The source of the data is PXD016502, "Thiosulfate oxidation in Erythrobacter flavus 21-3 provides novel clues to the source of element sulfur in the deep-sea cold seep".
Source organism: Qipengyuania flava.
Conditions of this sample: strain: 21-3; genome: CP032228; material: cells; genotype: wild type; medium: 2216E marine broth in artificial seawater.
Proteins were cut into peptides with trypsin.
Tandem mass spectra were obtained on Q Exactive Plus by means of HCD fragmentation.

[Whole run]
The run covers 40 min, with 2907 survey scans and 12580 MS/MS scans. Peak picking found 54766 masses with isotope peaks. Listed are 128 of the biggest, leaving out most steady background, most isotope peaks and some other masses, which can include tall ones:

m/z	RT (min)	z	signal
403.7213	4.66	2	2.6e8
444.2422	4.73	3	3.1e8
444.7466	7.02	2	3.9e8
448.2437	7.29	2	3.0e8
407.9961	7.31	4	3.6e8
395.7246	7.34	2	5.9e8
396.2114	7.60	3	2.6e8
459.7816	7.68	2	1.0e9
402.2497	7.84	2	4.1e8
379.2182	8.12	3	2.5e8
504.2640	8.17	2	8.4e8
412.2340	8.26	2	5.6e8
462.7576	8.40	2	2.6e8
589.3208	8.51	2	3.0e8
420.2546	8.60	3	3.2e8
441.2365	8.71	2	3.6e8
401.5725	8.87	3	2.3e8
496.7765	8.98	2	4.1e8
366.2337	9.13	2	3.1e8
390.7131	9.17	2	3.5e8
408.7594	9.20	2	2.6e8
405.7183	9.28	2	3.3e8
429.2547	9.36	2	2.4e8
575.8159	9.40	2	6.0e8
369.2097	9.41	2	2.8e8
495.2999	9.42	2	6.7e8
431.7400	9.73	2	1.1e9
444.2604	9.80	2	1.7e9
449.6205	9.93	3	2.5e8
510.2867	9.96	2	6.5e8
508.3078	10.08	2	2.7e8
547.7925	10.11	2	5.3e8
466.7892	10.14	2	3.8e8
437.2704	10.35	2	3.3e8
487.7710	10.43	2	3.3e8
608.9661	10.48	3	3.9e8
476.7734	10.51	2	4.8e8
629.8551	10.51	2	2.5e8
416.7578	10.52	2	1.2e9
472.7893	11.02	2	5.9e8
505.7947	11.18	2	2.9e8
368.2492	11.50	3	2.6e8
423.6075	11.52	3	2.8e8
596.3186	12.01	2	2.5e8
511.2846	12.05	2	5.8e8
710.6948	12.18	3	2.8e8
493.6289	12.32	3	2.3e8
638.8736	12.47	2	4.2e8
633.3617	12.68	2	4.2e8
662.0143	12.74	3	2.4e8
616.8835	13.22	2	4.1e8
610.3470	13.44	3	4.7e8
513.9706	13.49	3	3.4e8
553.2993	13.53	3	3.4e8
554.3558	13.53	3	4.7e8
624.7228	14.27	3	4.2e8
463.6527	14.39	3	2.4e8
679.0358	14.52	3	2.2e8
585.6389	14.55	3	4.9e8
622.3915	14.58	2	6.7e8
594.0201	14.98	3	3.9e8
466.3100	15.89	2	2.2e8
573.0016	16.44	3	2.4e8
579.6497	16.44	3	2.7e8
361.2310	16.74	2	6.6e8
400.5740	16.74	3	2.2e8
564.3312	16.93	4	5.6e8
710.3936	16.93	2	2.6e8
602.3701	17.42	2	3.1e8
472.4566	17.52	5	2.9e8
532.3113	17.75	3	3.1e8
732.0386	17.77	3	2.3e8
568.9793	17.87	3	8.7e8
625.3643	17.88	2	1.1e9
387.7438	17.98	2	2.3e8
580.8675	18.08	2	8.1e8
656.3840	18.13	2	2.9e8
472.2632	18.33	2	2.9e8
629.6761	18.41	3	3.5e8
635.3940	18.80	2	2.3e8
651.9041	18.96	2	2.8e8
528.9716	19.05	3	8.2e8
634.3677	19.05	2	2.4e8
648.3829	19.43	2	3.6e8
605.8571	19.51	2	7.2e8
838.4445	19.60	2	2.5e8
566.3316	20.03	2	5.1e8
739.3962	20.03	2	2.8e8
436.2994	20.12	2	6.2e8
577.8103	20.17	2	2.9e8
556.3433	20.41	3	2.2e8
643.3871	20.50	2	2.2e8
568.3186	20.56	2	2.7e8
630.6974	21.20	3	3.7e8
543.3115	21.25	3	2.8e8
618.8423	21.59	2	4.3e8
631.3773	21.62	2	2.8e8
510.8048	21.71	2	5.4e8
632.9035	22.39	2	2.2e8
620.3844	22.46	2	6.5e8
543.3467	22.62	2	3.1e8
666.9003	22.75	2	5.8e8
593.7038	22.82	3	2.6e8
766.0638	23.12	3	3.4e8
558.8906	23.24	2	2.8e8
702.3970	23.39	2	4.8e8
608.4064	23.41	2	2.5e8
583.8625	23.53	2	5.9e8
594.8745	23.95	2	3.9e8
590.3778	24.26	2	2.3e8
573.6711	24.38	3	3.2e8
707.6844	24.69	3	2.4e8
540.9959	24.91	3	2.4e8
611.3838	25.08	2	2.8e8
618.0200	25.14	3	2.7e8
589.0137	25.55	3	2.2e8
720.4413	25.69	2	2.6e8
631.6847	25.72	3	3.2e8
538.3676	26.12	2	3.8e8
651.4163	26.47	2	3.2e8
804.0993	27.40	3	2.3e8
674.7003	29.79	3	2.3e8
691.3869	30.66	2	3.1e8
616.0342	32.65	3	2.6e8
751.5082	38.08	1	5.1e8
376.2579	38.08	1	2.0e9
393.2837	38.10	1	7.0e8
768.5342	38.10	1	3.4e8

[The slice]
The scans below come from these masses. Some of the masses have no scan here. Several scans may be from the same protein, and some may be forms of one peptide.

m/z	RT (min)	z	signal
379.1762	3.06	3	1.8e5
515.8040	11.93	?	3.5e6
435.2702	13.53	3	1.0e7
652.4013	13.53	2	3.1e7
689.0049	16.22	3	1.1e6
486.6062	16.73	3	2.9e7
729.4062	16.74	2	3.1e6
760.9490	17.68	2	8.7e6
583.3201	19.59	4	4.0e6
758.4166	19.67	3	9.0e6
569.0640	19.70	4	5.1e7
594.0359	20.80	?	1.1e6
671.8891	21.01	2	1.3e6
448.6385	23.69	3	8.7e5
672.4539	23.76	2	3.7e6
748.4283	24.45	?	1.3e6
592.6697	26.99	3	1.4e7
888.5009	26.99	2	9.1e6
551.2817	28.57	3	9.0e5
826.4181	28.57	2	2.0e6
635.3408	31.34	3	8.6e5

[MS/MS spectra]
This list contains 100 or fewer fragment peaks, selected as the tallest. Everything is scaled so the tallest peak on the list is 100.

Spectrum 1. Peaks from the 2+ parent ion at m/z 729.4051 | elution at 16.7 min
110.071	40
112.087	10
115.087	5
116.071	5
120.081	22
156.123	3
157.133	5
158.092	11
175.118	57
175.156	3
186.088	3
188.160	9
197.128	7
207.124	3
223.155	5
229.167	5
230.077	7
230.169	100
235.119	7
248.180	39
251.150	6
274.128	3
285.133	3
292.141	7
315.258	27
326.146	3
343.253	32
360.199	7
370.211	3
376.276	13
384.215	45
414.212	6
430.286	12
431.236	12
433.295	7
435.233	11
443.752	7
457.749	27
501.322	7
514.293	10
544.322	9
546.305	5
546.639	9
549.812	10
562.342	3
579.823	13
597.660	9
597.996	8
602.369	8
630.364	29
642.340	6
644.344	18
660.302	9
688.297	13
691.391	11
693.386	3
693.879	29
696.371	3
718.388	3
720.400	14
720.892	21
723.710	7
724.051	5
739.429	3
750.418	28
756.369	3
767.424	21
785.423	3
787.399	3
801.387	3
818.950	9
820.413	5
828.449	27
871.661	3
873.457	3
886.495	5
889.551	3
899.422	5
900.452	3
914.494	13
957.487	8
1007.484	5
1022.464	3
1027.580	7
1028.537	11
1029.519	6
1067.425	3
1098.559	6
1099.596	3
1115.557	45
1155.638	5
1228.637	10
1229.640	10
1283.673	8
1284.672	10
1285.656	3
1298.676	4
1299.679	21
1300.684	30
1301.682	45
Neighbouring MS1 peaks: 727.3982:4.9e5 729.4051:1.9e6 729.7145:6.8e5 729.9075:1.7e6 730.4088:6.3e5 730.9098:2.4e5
Leading candidate: (tmt)-ISAEHFIAGQR (prob. 99%)
Matched peaks: 175.12 (y1), 360.20 (y3), 431.24 (y4), 544.32 (y5), 691.39 (y6), 828.45 (y7), 957.49 (y8), 1028.54 (y9), 1115.56 (y10), 343.25 (b1), 430.29 (b2), 501.32 (b3), 630.36 (b4), 767.42 (b5), 384.22 (b5++), 914.49 (b6), 457.75 (b6++), 1027.58 (b7), 514.29 (b7++), 549.81 (b8++), 1155.64 (b9), 158.09 (y1-NH3), 414.21 (y4-NH3), 315.26 (a1), 602.37 (a4), 739.43 (a5), 886.50 (a6), 720.40 (parent-H2O++), 720.89 (parent-NH3++), 186.09 (int. GQ), 285.13 (int. HF), 370.21 (int. IAGQ), 110.07 (Imm-H), 112.09 (Imm-R-NH3), 120.08 (Imm-F), 230.17 (cleaved tag)

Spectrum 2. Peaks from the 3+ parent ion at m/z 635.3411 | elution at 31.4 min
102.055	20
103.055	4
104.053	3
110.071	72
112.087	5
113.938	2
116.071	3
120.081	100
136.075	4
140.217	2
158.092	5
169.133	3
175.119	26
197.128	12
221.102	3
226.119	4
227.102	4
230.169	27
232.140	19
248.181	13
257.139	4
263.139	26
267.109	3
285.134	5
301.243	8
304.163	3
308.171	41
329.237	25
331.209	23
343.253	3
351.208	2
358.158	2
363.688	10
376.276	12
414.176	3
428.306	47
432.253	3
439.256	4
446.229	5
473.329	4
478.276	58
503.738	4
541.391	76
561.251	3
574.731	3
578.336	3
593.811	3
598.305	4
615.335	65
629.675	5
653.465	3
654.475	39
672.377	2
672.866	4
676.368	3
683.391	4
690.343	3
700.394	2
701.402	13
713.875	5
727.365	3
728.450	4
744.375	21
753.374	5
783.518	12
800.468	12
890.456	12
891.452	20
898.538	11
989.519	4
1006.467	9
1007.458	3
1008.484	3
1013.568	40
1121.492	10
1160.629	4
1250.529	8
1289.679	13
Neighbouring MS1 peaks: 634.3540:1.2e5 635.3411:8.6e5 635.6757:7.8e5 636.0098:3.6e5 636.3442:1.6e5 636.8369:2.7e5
Leading candidate: (tmt)-VVLLEDDFEHFVGR (prob. 99%)
Matched peaks: 175.12 (y1), 232.14 (y2), 331.21 (y3), 478.28 (y4), 615.34 (y5), 308.17 (y5++), 744.38 (y6), 891.45 (y7), 446.23 (y7++), 1006.47 (y8), 503.74 (y8++), 1121.49 (y9), 561.25 (y9++), 1250.53 (y10), 329.24 (b1), 428.31 (b2), 541.39 (b3), 654.48 (b4), 783.52 (b5), 898.54 (b6), 1013.57 (b7), 1160.63 (b8), 1289.68 (b9), 713.88 (b10++), 158.09 (y1-NH3), 598.31 (y5-NH3), 363.69 (y6-H2O++), 301.24 (a1), 257.14 (int. HF-CO), 267.11 (int. EH), 285.13 (int. HF), 304.16 (int. FVG), 358.16 (int. LED), 414.18 (int. FEH), 102.06 (Imm-E), 110.07 (Imm-H), 112.09 (Imm-R-NH3), 120.08 (Imm-F), 230.17 (cleaved tag)

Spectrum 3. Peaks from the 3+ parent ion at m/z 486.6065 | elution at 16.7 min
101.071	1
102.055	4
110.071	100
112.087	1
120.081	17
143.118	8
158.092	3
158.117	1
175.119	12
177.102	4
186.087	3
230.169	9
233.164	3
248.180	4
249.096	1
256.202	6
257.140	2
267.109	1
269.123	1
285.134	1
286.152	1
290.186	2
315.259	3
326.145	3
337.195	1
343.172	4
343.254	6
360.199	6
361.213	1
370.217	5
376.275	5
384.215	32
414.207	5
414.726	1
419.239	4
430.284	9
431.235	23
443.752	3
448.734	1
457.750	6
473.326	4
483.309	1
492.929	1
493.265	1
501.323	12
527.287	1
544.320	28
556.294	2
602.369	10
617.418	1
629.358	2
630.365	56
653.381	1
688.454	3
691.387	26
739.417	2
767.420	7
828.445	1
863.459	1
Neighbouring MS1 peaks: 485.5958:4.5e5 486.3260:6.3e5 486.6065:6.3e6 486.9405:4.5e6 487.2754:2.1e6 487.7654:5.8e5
Same neutral mass as scan 1, in a different charge state and at about the same time. The peaks in common include scan 1's b5++, b6++, y1, y3, y4, y5, y6 and y7.
Leading candidate: (tmt)-ISAEHFIAGQR (prob. 99%)
Matched peaks: 175.12 (y1), 360.20 (y3), 431.24 (y4), 544.32 (y5), 691.39 (y6), 828.45 (y7), 414.73 (y7++), 343.25 (b1), 430.28 (b2), 501.32 (b3), 630.37 (b4), 767.42 (b5), 384.22 (b5++), 457.75 (b6++), 158.09 (y1-NH3), 286.15 (y2-NH3), 343.17 (y3-NH3), 414.21 (y4-NH3), 527.29 (y5-NH3), 483.31 (b3-H2O), 315.26 (a1), 473.33 (a3), 602.37 (a4), 186.09 (int. GQ), 249.10 (int. EH-H2O), 257.14 (int. HF-CO), 267.11 (int. EH), 285.13 (int. HF), 101.07 (Imm-Q), 102.06 (Imm-E), 110.07 (Imm-H), 112.09 (Imm-R-NH3), 120.08 (Imm-F), 230.17 (cleaved tag)

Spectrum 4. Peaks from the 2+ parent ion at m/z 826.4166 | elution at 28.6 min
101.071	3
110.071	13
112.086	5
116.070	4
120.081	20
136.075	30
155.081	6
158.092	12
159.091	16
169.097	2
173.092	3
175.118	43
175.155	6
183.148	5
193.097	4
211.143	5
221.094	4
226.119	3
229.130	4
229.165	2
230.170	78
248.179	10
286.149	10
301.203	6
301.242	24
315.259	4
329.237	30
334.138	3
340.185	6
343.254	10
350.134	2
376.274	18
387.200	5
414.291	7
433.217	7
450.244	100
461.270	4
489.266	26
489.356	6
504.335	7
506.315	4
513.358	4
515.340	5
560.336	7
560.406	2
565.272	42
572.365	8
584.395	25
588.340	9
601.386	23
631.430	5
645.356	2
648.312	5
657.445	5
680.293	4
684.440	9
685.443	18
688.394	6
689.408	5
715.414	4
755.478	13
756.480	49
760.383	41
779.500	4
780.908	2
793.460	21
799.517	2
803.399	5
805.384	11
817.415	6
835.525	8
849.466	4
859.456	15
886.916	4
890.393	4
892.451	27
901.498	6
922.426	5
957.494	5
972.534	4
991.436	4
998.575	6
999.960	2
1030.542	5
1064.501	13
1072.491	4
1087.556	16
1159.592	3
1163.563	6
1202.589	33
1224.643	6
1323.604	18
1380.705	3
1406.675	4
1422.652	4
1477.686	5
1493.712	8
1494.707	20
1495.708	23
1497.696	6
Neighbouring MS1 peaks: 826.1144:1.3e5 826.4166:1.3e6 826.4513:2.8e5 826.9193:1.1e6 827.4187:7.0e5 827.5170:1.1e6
Leading candidate: (tmt)-VC(cam)VGDVLDDFGAR (prob. 99%)
Matched peaks: 175.12 (y1), 450.24 (y4), 565.27 (y5), 680.29 (y6), 892.45 (y8), 1064.50 (y10), 1163.56 (y11), 1323.60 (y12), 329.24 (b1), 489.27 (b2), 588.34 (b3), 645.36 (b4), 760.38 (b5), 859.46 (b6), 972.53 (b7), 1087.56 (b8), 1202.59 (b9), 1406.68 (b11), 158.09 (y1-NH3), 229.13 (y2-NH3), 286.15 (y3-NH3), 433.22 (y4-NH3), 301.24 (a1), 461.27 (a2), 560.34 (a3), 817.42 (parent-H2O++), 112.09 (Imm-R-NH3), 120.08 (Imm-F), 230.17 (cleaved tag)

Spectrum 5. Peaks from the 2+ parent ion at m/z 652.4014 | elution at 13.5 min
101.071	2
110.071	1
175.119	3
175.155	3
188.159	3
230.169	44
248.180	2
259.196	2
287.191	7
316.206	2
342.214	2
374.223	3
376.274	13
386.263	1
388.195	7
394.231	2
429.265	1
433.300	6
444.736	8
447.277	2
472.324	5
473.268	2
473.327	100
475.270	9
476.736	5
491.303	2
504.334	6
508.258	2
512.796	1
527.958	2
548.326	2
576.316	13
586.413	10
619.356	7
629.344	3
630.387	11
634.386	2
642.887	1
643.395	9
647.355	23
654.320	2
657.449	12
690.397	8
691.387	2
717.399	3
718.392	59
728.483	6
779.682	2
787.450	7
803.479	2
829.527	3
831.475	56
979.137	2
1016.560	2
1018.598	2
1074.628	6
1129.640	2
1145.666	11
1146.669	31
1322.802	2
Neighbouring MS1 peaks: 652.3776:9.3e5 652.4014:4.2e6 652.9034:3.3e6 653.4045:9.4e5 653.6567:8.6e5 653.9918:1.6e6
Leading candidate: (tmt)-GSTTAALPK(tmt) (prob. 99%)
Matched peaks: 376.27 (y1), 473.33 (y2), 586.41 (y3), 657.45 (y4), 728.48 (y5), 829.53 (y6), 287.19 (b1), 374.22 (b2), 475.27 (b3), 576.32 (b4), 647.36 (b5), 718.39 (b6), 831.48 (b7), 629.34 (b5-H2O), 259.20 (a1), 447.28 (a3), 548.33 (a4), 619.36 (a5), 690.40 (a6), 803.48 (a7), 643.40 (parent-H2O++), 230.17 (cleaved tag)

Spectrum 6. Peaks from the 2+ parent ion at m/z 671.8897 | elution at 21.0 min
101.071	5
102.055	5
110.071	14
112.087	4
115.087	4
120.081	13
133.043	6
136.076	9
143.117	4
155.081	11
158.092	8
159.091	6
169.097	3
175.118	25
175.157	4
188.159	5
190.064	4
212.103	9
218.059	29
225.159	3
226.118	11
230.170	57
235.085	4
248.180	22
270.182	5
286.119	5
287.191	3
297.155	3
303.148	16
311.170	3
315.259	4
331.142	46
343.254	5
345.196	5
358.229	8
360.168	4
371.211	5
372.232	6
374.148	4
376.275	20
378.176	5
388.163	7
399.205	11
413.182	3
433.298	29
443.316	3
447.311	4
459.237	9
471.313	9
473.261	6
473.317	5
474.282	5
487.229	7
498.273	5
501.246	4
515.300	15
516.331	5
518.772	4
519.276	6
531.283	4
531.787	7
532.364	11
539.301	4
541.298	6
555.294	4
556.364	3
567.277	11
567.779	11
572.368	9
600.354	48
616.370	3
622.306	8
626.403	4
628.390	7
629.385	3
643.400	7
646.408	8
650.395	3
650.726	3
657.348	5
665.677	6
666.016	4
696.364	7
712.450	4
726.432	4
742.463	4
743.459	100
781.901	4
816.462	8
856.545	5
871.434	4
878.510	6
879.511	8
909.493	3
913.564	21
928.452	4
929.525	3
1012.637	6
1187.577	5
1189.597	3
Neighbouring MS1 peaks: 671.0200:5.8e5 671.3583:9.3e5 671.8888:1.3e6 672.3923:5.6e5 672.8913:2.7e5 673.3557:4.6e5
Leading candidate: C(cam)GIVGLPNVGK(tmt) (prob. 99%)
Matched peaks: 376.28 (y1), 433.30 (y2), 532.36 (y3), 646.41 (y4), 743.46 (y5), 372.23 (y5++), 856.55 (y6), 913.56 (y7), 1012.64 (y8), 218.06 (b2), 331.14 (b3), 487.23 (b5), 629.39 (y4-NH3), 726.43 (y5-NH3), 133.04 (a1), 190.06 (a2), 303.15 (a3), 459.24 (a5), 270.18 (int. GIV), 311.17 (int. PNV), 230.17 (cleaved tag)

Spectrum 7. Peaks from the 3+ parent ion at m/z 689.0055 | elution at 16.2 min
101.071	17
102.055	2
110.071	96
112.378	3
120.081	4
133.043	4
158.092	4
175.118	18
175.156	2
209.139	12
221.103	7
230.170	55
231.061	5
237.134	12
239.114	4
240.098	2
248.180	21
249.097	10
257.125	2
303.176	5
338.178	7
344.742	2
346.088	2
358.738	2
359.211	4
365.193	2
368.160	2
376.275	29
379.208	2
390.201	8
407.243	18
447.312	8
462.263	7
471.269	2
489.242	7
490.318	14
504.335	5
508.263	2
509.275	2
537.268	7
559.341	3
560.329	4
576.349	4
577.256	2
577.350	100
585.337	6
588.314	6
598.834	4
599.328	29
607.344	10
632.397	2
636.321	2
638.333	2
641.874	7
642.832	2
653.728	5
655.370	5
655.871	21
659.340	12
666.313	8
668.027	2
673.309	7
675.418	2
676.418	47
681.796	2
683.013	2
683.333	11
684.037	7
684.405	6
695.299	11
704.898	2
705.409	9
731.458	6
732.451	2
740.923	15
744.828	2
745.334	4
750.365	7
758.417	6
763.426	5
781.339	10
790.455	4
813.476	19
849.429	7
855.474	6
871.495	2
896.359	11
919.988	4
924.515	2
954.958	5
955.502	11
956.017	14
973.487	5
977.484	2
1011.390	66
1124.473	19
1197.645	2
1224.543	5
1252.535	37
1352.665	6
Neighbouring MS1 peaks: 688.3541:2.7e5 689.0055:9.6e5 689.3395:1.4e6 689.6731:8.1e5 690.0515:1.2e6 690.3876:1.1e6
Leading candidate: (tmt)-C(cam)FEDDDIQHVSNK(tmt) (prob. 99%)
Matched peaks: 376.28 (y1), 490.32 (y2), 577.35 (y3), 676.42 (y4), 813.48 (y5), 407.24 (y5++), 471.27 (y6++), 390.20 (b1), 537.27 (b2), 666.31 (b3), 781.34 (b4), 896.36 (b5), 1011.39 (b6), 1124.47 (b7), 1252.54 (b8), 695.30 (b9++), 744.83 (b10++), 559.34 (y3-H2O), 560.33 (y3-NH3), 924.52 (y6-NH3), 462.26 (y6-H2O++), 509.28 (a2), 1224.54 (a8), 683.33 (parent-NH3+++), 209.14 (int. HV-CO), 231.06 (int. DD), 237.13 (int. HV), 346.09 (int. DDD), 365.19 (int. QHV), 379.21 (int. IQH), 101.07 (Imm-Q), 102.06 (Imm-E), 110.07 (Imm-H), 120.08 (Imm-F), 133.04 (Imm-C(cam)), 230.17 (cleaved tag)

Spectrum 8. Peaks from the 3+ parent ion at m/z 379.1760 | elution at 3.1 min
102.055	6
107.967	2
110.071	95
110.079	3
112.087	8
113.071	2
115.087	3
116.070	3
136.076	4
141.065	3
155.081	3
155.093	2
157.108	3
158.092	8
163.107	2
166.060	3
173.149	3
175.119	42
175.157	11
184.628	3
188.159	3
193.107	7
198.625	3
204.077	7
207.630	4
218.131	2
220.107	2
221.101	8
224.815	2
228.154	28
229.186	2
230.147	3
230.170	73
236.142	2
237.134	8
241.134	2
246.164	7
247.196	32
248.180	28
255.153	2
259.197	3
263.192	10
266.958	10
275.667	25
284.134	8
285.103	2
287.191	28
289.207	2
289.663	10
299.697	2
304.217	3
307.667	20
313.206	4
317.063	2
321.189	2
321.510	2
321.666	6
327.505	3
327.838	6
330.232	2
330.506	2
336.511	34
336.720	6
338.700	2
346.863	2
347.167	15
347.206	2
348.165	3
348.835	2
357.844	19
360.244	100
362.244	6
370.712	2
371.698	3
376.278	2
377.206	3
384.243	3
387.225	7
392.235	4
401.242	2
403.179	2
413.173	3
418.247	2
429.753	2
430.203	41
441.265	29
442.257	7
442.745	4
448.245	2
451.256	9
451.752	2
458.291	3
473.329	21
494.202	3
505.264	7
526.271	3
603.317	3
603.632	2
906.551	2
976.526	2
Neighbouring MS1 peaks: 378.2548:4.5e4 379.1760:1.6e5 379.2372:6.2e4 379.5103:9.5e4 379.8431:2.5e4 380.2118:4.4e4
Leading candidate: (tmt)-M(ox)AGHM(ox)GDR (prob. 98%)
Matched peaks: 175.12 (y1), 347.17 (y3), 494.20 (y4), 377.21 (b1), 448.25 (b2), 505.26 (b3), 321.67 (b4++), 157.11 (y1-H2O), 158.09 (y1-NH3), 430.20 (y4-CH4SO), 384.24 (b2-CH4SO), 441.27 (b3-CH4SO), 357.84 (parent-CH4SO+++), 110.07 (Imm-H), 112.09 (Imm-R-NH3), 230.17 (cleaved tag)

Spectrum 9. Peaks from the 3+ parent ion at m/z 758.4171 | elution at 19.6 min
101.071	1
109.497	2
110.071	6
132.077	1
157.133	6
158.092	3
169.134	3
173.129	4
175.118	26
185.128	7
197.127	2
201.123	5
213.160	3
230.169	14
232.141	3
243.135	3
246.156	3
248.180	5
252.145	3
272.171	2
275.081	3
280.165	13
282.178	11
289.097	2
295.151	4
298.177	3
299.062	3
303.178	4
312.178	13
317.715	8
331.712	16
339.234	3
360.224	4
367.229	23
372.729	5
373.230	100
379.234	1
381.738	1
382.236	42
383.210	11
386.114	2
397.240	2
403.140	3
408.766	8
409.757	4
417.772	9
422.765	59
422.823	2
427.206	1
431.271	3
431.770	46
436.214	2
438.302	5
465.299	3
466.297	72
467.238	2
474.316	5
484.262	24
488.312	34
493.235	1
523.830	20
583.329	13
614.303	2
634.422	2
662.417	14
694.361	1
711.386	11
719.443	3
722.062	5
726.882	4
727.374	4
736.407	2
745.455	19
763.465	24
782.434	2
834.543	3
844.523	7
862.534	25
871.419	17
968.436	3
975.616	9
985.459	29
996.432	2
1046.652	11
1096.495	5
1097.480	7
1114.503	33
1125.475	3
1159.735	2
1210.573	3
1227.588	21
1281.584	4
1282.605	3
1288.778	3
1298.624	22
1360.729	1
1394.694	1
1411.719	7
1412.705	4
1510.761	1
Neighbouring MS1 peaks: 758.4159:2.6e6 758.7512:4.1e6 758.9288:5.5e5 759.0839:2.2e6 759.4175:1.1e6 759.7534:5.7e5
Leading candidate: (tmt)-HVPVTVLALENC(cam)QVTAHR (prob. 99%)
Matched peaks: 175.12 (y1), 312.18 (y2), 383.21 (y3), 484.26 (y4), 583.33 (y5), 711.39 (y6), 871.42 (y7), 436.21 (y7++), 985.46 (y8), 493.24 (y8++), 1114.50 (y9), 1227.59 (y10), 614.30 (y10++), 1298.62 (y11), 1411.72 (y12), 367.23 (b1), 466.30 (b2), 282.18 (b3++), 662.42 (b4), 331.71 (b4++), 763.47 (b5), 382.24 (b5++), 862.53 (b6), 431.77 (b6++), 975.62 (b7), 488.31 (b7++), 1046.65 (b8), 523.83 (b8++), 1159.74 (b9), 1288.78 (b10), 158.09 (y1-NH3), 295.15 (y2-NH3), 467.24 (y4-NH3), 694.36 (y6-NH3), 427.21 (y7-H2O++), 968.44 (y8-NH3), 1096.50 (y9-H2O), 1097.48 (y9-NH3), 745.46 (b5-H2O), 373.23 (b5-H2O++), 844.52 (b6-H2O), 422.77 (b6-H2O++), 339.23 (a1), 438.30 (a2), 634.42 (a4), 834.54 (a6), 157.13 (int. LA-CO), 169.13 (int. VP-CO), 173.13 (int. VT-CO), 185.13 (int. LA), 197.13 (int. VP), 201.12 (int. VT), 213.16 (int. VL), 243.14 (int. LE), 275.08 (int. NC(cam)), 280.17 (int. PVT-H2O), 289.10 (int. C(cam)Q), 298.18 (int. PVT), 403.14 (int. NC(cam)Q), 101.07 (Imm-Q), 110.07 (Imm-H), 230.17 (cleaved tag)

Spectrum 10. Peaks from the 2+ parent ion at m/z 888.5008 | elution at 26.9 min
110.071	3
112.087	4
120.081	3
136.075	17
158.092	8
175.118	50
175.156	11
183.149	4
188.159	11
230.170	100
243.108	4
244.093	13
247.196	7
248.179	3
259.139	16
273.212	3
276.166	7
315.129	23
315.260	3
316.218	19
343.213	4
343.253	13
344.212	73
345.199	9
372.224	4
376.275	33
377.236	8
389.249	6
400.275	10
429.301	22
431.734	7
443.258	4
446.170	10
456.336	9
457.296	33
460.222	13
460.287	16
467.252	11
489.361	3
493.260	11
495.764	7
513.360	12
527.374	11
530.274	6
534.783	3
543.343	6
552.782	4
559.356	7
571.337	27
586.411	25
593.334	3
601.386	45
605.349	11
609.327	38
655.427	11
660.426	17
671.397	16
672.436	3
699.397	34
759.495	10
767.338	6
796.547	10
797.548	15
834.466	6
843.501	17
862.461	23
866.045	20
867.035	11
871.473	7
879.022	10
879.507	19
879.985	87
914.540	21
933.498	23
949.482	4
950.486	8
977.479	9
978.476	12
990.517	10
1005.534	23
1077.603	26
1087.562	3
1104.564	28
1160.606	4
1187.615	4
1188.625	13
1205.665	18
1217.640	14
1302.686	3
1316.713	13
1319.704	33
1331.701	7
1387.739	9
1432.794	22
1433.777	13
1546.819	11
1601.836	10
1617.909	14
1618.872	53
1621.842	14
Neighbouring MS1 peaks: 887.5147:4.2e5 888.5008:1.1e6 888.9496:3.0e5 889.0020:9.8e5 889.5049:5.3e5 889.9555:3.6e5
Leading candidate: (tmt)-NLNQYAGNLVALTR (prob. 99%)
Matched peaks: 175.12 (y1), 276.17 (y2), 389.25 (y3), 460.29 (y4), 559.36 (y5), 672.44 (y6), 843.50 (y8), 914.54 (y9), 1077.60 (y10), 1205.67 (y11), 1319.70 (y12), 1432.79 (y13), 344.21 (b1), 457.30 (b2), 571.34 (b3), 699.40 (b4), 862.46 (b5), 933.50 (b6), 990.52 (b7), 1104.56 (b8), 1217.64 (b9), 1316.71 (b10), 1387.74 (b11), 158.09 (y1-NH3), 259.14 (y2-NH3), 372.22 (y3-NH3), 443.26 (y4-NH3), 1188.63 (y11-NH3), 1302.69 (y12-NH3), 316.22 (a1), 429.30 (a2), 543.34 (a3), 834.47 (a5), 879.99 (parent-NH3++), 243.11 (int. NQ), 112.09 (Imm-R-NH3), 136.08 (Imm-Y), 230.17 (cleaved tag)

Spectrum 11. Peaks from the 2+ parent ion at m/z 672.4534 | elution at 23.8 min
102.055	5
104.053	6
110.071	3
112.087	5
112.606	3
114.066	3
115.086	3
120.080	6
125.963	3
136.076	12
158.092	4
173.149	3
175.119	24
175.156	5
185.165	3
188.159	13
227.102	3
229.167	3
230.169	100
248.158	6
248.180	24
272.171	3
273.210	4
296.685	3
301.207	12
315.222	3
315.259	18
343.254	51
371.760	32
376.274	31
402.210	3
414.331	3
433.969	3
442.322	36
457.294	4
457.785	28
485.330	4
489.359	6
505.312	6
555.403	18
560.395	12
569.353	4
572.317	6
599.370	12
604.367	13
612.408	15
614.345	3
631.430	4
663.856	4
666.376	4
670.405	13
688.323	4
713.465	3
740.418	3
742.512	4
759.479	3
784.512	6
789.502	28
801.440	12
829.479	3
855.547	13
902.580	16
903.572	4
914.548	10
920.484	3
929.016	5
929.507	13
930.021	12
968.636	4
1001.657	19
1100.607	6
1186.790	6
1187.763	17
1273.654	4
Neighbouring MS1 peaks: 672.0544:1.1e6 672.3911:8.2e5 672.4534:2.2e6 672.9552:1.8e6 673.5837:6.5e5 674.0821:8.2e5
Leading candidate: (tmt)-IVIGTAALK(tmt) (prob. 99%)
Matched peaks: 376.27 (y1), 489.36 (y2), 560.40 (y3), 631.43 (y4), 789.50 (y6), 902.58 (y7), 1001.66 (y8), 343.25 (b1), 442.32 (b2), 555.40 (b3), 713.47 (b5), 784.51 (b6), 855.55 (b7), 968.64 (b8), 315.26 (a1), 414.33 (a2), 230.17 (cleaved tag)
Likely also present: (tmt)-AALNAMLADGDIPK(tmt)R, 3+, precursor 672.05. Ions: 175.12 (y1), 485.33 (b3), 599.37 (b4), 670.41 (b5), 742.51 (y4)

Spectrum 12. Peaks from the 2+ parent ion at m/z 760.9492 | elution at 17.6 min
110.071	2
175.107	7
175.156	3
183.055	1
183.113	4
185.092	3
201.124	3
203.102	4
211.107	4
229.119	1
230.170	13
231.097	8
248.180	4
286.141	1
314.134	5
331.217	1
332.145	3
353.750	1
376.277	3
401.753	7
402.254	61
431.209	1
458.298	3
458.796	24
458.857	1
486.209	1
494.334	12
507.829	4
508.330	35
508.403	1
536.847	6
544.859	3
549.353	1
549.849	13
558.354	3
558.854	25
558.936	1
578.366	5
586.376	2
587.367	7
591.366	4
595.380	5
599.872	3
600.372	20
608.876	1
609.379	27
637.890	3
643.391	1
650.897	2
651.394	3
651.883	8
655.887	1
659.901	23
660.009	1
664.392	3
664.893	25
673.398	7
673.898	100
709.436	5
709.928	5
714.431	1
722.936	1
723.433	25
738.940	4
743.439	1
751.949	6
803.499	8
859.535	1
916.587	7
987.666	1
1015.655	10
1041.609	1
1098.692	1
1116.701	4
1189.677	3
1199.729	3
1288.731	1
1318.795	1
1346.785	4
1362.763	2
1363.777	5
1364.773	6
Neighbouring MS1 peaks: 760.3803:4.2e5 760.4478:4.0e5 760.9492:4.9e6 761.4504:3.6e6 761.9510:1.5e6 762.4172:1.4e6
Leading candidate: (tmt)-TK(tmt)DLVTTEVG (prob. 95%)
Matched peaks: 175.11 (y2), 331.22 (b1), 803.50 (b3), 916.59 (b4), 1015.66 (b5), 508.33 (b5++), 1116.70 (b6), 558.85 (b6++), 609.38 (b7++), 1346.79 (b8), 673.90 (b8++), 723.43 (b9++), 286.14 (y3-H2O), 1098.69 (b6-H2O), 549.85 (b6-H2O++), 1199.73 (b7-H2O), 600.37 (b7-H2O++), 664.89 (b8-H2O++), 714.43 (b9-H2O++), 1318.80 (a8), 751.95 (parent-H2O++), 183.11 (int. VT-H2O), 185.09 (int. TT-H2O), 201.12 (int. VT), 203.10 (int. TT), 229.12 (int. DL), 231.10 (int. TE), 314.13 (int. TTE-H2O), 332.15 (int. TTE), 431.21 (int. VTTE), 586.38 (int. K(tmt)DL), 230.17 (cleaved tag)

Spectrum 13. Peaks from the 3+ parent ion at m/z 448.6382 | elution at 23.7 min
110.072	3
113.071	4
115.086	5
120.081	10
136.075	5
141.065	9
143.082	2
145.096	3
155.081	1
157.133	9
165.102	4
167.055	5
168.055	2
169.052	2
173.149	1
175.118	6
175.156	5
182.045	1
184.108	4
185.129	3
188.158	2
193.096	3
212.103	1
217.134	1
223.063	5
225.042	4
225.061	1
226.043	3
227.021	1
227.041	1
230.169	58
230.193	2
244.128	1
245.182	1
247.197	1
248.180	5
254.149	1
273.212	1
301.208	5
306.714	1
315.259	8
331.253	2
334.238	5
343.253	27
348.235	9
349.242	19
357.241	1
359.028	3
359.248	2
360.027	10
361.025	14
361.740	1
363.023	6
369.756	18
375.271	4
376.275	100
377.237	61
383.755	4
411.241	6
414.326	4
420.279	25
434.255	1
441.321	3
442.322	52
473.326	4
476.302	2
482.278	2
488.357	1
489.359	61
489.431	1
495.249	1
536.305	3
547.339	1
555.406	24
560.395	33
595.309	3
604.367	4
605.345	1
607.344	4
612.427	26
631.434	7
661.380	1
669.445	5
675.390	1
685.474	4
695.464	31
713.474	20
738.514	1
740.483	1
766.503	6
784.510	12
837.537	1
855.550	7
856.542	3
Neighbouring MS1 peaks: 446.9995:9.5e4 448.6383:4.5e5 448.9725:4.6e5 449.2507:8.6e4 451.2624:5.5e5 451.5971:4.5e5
Same neutral mass as scan 11, at another charge and at about the same time. Shared peaks include that scan's b3, b5, b6, b7, y1, y2, y3 and y4.
Leading candidate: (tmt)-IVIGTAALK(tmt) (prob. 99%)
Matched peaks: 376.28 (y1), 489.36 (y2), 245.18 (y2++), 560.40 (y3), 631.43 (y4), 343.25 (b1), 442.32 (b2), 555.41 (b3), 612.43 (b4), 713.47 (b5), 784.51 (b6), 855.55 (b7), 359.25 (y1-NH3), 695.46 (b5-H2O), 766.50 (b6-H2O), 837.54 (b7-H2O), 315.26 (a1), 414.33 (a2), 685.47 (a5), 115.09 (int. AA-CO), 143.08 (int. AA), 157.13 (int. AL-CO), 185.13 (int. AL), 244.13 (int. TAA), 230.17 (cleaved tag)

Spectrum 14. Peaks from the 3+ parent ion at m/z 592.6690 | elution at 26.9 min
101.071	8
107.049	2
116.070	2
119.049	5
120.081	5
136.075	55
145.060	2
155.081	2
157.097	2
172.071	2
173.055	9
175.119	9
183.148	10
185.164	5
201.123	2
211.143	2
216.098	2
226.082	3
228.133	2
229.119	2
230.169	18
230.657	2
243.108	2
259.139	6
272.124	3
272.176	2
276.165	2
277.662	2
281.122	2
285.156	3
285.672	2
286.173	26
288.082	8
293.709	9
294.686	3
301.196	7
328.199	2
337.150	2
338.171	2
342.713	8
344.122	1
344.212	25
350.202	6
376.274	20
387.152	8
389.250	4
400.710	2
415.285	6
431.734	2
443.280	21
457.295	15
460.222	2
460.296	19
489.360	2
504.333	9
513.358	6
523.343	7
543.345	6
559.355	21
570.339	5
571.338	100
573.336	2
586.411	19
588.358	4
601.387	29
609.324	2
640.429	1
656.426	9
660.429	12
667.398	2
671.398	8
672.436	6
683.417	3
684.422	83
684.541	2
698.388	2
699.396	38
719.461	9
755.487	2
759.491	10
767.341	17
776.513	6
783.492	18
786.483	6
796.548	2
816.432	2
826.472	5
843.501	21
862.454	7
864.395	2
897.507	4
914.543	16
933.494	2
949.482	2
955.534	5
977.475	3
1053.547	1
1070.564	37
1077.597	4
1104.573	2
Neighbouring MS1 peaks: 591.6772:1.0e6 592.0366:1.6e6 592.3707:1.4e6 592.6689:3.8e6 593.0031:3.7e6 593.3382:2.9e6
Same neutral mass as scan 10, at another charge and at about the same time. Recurring here: scan 10's y1, y2, y3, y5, y6, y8, y9 and y10.
Leading candidate: (tmt)-NLNQYAGNLVALTR (prob. 99%)
Matched peaks: 175.12 (y1), 276.17 (y2), 389.25 (y3), 559.36 (y5), 672.44 (y6), 786.48 (y7), 843.50 (y8), 914.54 (y9), 1077.60 (y10), 344.21 (b1), 457.30 (b2), 571.34 (b3), 699.40 (b4), 862.45 (b5), 933.49 (b6), 1104.57 (b8), 259.14 (y2-NH3), 826.47 (y8-NH3), 897.51 (y9-NH3), 543.35 (a3), 671.40 (a4), 172.07 (int. GN), 228.13 (int. LN), 243.11 (int. NQ), 285.16 (int. GNL), 286.17 (int. ALT), 101.07 (Imm-Q), 136.08 (Imm-Y), 230.17 (cleaved tag)

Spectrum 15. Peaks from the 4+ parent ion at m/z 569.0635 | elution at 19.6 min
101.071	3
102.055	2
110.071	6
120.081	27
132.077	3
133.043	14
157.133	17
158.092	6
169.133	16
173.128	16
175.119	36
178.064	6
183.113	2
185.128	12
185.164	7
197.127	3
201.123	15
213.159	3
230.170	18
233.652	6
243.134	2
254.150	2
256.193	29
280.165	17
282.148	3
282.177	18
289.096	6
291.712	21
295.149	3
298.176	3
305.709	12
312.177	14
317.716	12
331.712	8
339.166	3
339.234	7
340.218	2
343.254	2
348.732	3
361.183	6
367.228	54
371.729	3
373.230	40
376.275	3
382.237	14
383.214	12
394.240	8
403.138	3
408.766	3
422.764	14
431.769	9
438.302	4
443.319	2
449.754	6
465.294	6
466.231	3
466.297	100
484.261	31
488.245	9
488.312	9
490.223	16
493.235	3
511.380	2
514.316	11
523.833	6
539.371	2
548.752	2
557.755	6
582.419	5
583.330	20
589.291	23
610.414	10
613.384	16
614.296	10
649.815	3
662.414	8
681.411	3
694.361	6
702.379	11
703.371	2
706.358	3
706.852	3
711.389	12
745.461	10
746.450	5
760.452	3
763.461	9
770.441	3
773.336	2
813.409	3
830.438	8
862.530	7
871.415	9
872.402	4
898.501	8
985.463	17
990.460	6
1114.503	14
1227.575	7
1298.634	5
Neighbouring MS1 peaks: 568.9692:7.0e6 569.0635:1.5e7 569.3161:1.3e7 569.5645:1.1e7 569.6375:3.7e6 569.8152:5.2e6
Same neutral mass as scan 9, at another charge and at about the same time. The peaks in common include that scan's y6, y7, y8, y8++, y9, y10, y10++ and y11.
Leading candidate: (tmt)-HVPVTVLALENC(cam)QVTAHR (prob. 99%)
Matched peaks: 175.12 (y1), 312.18 (y2), 383.21 (y3), 484.26 (y4), 583.33 (y5), 711.39 (y6), 871.42 (y7), 985.46 (y8), 493.24 (y8++), 1114.50 (y9), 557.76 (y9++), 1227.58 (y10), 614.30 (y10++), 1298.63 (y11), 649.82 (y11++), 706.36 (y12++), 367.23 (b1), 466.30 (b2), 233.65 (b2++), 282.18 (b3++), 662.41 (b4), 331.71 (b4++), 763.46 (b5), 382.24 (b5++), 862.53 (b6), 431.77 (b6++), 488.31 (b7++), 523.83 (b8++), 158.09 (y1-NH3), 295.15 (y2-NH3), 694.36 (y6-NH3), 548.75 (y9-H2O++), 745.46 (b5-H2O), 373.23 (b5-H2O++), 422.76 (b6-H2O++), 339.23 (a1), 438.30 (a2), 157.13 (int. LA-CO), 169.13 (int. VP-CO), 173.13 (int. VT-CO), 183.11 (int. VT-H2O), 185.13 (int. LA), 185.16 (int. VL-CO), 197.13 (int. VP), 201.12 (int. VT), 213.16 (int. VL), 243.13 (int. LE), 280.17 (int. PVT-H2O), 289.10 (int. C(cam)Q), 298.18 (int. PVT), 403.14 (int. NC(cam)Q), 101.07 (Imm-Q), 102.06 (Imm-E), 110.07 (Imm-H), 133.04 (Imm-C(cam)), 230.17 (cleaved tag)

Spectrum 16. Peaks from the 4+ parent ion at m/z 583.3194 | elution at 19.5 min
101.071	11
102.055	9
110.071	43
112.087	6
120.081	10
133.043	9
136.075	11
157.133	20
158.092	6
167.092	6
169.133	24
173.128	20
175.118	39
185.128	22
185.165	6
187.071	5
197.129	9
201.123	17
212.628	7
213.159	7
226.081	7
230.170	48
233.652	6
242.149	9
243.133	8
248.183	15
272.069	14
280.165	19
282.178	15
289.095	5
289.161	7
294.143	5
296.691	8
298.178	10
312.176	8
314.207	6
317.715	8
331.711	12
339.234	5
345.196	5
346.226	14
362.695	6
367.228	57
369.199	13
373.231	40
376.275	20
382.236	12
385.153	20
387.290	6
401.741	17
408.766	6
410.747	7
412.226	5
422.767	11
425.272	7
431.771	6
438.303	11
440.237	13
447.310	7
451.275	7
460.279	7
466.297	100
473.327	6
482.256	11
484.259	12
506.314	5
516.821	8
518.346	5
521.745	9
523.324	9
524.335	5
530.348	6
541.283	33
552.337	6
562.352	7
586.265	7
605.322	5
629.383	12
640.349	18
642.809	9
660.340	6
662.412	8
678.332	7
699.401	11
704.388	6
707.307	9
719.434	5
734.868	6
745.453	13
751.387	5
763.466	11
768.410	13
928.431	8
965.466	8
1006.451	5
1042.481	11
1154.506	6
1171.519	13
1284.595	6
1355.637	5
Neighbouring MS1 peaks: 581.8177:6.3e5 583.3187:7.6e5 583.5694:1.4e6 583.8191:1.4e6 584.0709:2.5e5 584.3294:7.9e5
Against scan 9, the neutral mass is about 57.02 Da heavier. Recurring here: that scan's b2, b3++, b4, b4++, b5, b5++, b6++ and y1. Shifted by that mass: that scan's y2 to 369.20, y3 to 440.24, y4 to 541.28, y5 to 640.35, y6 to 768.41.
Leading candidate: (tmt)-HVPVTVLALENC(cam)QVTAH(cam)R (prob. 75%)
Matched peaks: 175.12 (y1), 369.20 (y2), 440.24 (y3), 541.28 (y4), 640.35 (y5), 768.41 (y6), 928.43 (y7), 1042.48 (y8), 521.75 (y8++), 1171.52 (y9), 586.27 (y9++), 1284.60 (y10), 642.81 (y10++), 1355.64 (y11), 678.33 (y11++), 734.87 (y12++), 367.23 (b1), 466.30 (b2), 233.65 (b2++), 282.18 (b3++), 662.41 (b4), 331.71 (b4++), 763.47 (b5), 382.24 (b5++), 431.77 (b6++), 158.09 (y1-NH3), 751.39 (y6-NH3), 1154.51 (y9-NH3), 745.45 (b5-H2O), 373.23 (b5-H2O++), 422.77 (b6-H2O++), 339.23 (a1), 438.30 (a2), 157.13 (int. LA-CO), 169.13 (int. VP-CO), 173.13 (int. VT-CO), 185.13 (int. LA), 185.17 (int. VL-CO), 197.13 (int. VP), 201.12 (int. VT), 213.16 (int. VL), 243.13 (int. LE), 289.10 (int. C(cam)Q), 314.21 (int. TVL), 101.07 (Imm-Q), 102.06 (Imm-E), 110.07 (Imm-H), 112.09 (Imm-R-NH3), 133.04 (Imm-C(cam)), 230.17 (cleaved tag)

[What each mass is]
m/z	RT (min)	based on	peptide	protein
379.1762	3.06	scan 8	(tmt)-M(ox)AGHM(ox)GDR	rplC
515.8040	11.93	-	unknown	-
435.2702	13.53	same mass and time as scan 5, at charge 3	(tmt)-GSTTAALPK(tmt)	Glutamate dehydrogenase (A0A5P6N955)
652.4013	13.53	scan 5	(tmt)-GSTTAALPK(tmt)	Glutamate dehydrogenase (A0A5P6N955)
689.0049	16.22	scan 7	(tmt)-C(cam)FEDDDIQHVSNK(tmt)	ychF
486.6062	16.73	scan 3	(tmt)-ISAEHFIAGQR	rplC
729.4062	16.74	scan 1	(tmt)-ISAEHFIAGQR	rplC
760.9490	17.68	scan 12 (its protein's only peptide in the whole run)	(tmt)-TK(tmt)DLVTTEVG	Abortive phage infection protein (A0A5P6NDY3) (rests on one peptide)
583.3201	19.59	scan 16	(tmt)-HVPVTVLALENC(cam)QVTAH(cam)R (uncertain)	rplC, if the peptide is right
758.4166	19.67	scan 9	(tmt)-HVPVTVLALENC(cam)QVTAHR	rplC
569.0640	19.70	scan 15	(tmt)-HVPVTVLALENC(cam)QVTAHR	rplC
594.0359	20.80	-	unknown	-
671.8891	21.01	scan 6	C(cam)GIVGLPNVGK(tmt)	ychF
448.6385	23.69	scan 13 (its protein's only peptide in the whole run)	(tmt)-IVIGTAALK(tmt)	hisA (rests on one peptide)
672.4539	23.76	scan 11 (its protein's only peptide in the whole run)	(tmt)-IVIGTAALK(tmt)	hisA (rests on one peptide)
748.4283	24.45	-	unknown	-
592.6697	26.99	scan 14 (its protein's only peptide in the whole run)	(tmt)-NLNQYAGNLVALTR	Amidohydrolase (A0A3T1CF95) (rests on one peptide)
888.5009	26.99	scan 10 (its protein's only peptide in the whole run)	(tmt)-NLNQYAGNLVALTR	Amidohydrolase (A0A3T1CF95) (rests on one peptide)
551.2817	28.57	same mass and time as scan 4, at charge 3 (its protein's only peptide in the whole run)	(tmt)-VC(cam)VGDVLDDFGAR	Membrane protein (A0A3T1CG26) (rests on one peptide)
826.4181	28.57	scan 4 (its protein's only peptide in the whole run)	(tmt)-VC(cam)VGDVLDDFGAR	Membrane protein (A0A3T1CG26) (rests on one peptide)
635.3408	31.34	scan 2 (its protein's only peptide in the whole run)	(tmt)-VVLLEDDFEHFVGR	DUF2254 domain-containing protein (A0A3T1CGH9) (rests on one peptide)

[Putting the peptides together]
- Scans 1, 3, 8, 9 and 15: 3 peptides of Large ribosomal subunit protein uL3 (rplC, A0A5P6NDM3, Qipengyuania flava). These scans cover residues 22-39, 98-108 and 163-170 of its 288 residues. Scan 16 may belong here too.
- Scans 6 and 7: 2 peptides of Ribosome-binding ATPase YchF (ychF, A0A3T1CIM8, Qipengyuania flava). These scans cover residues 5-15 and 107-119 of its 366 residues.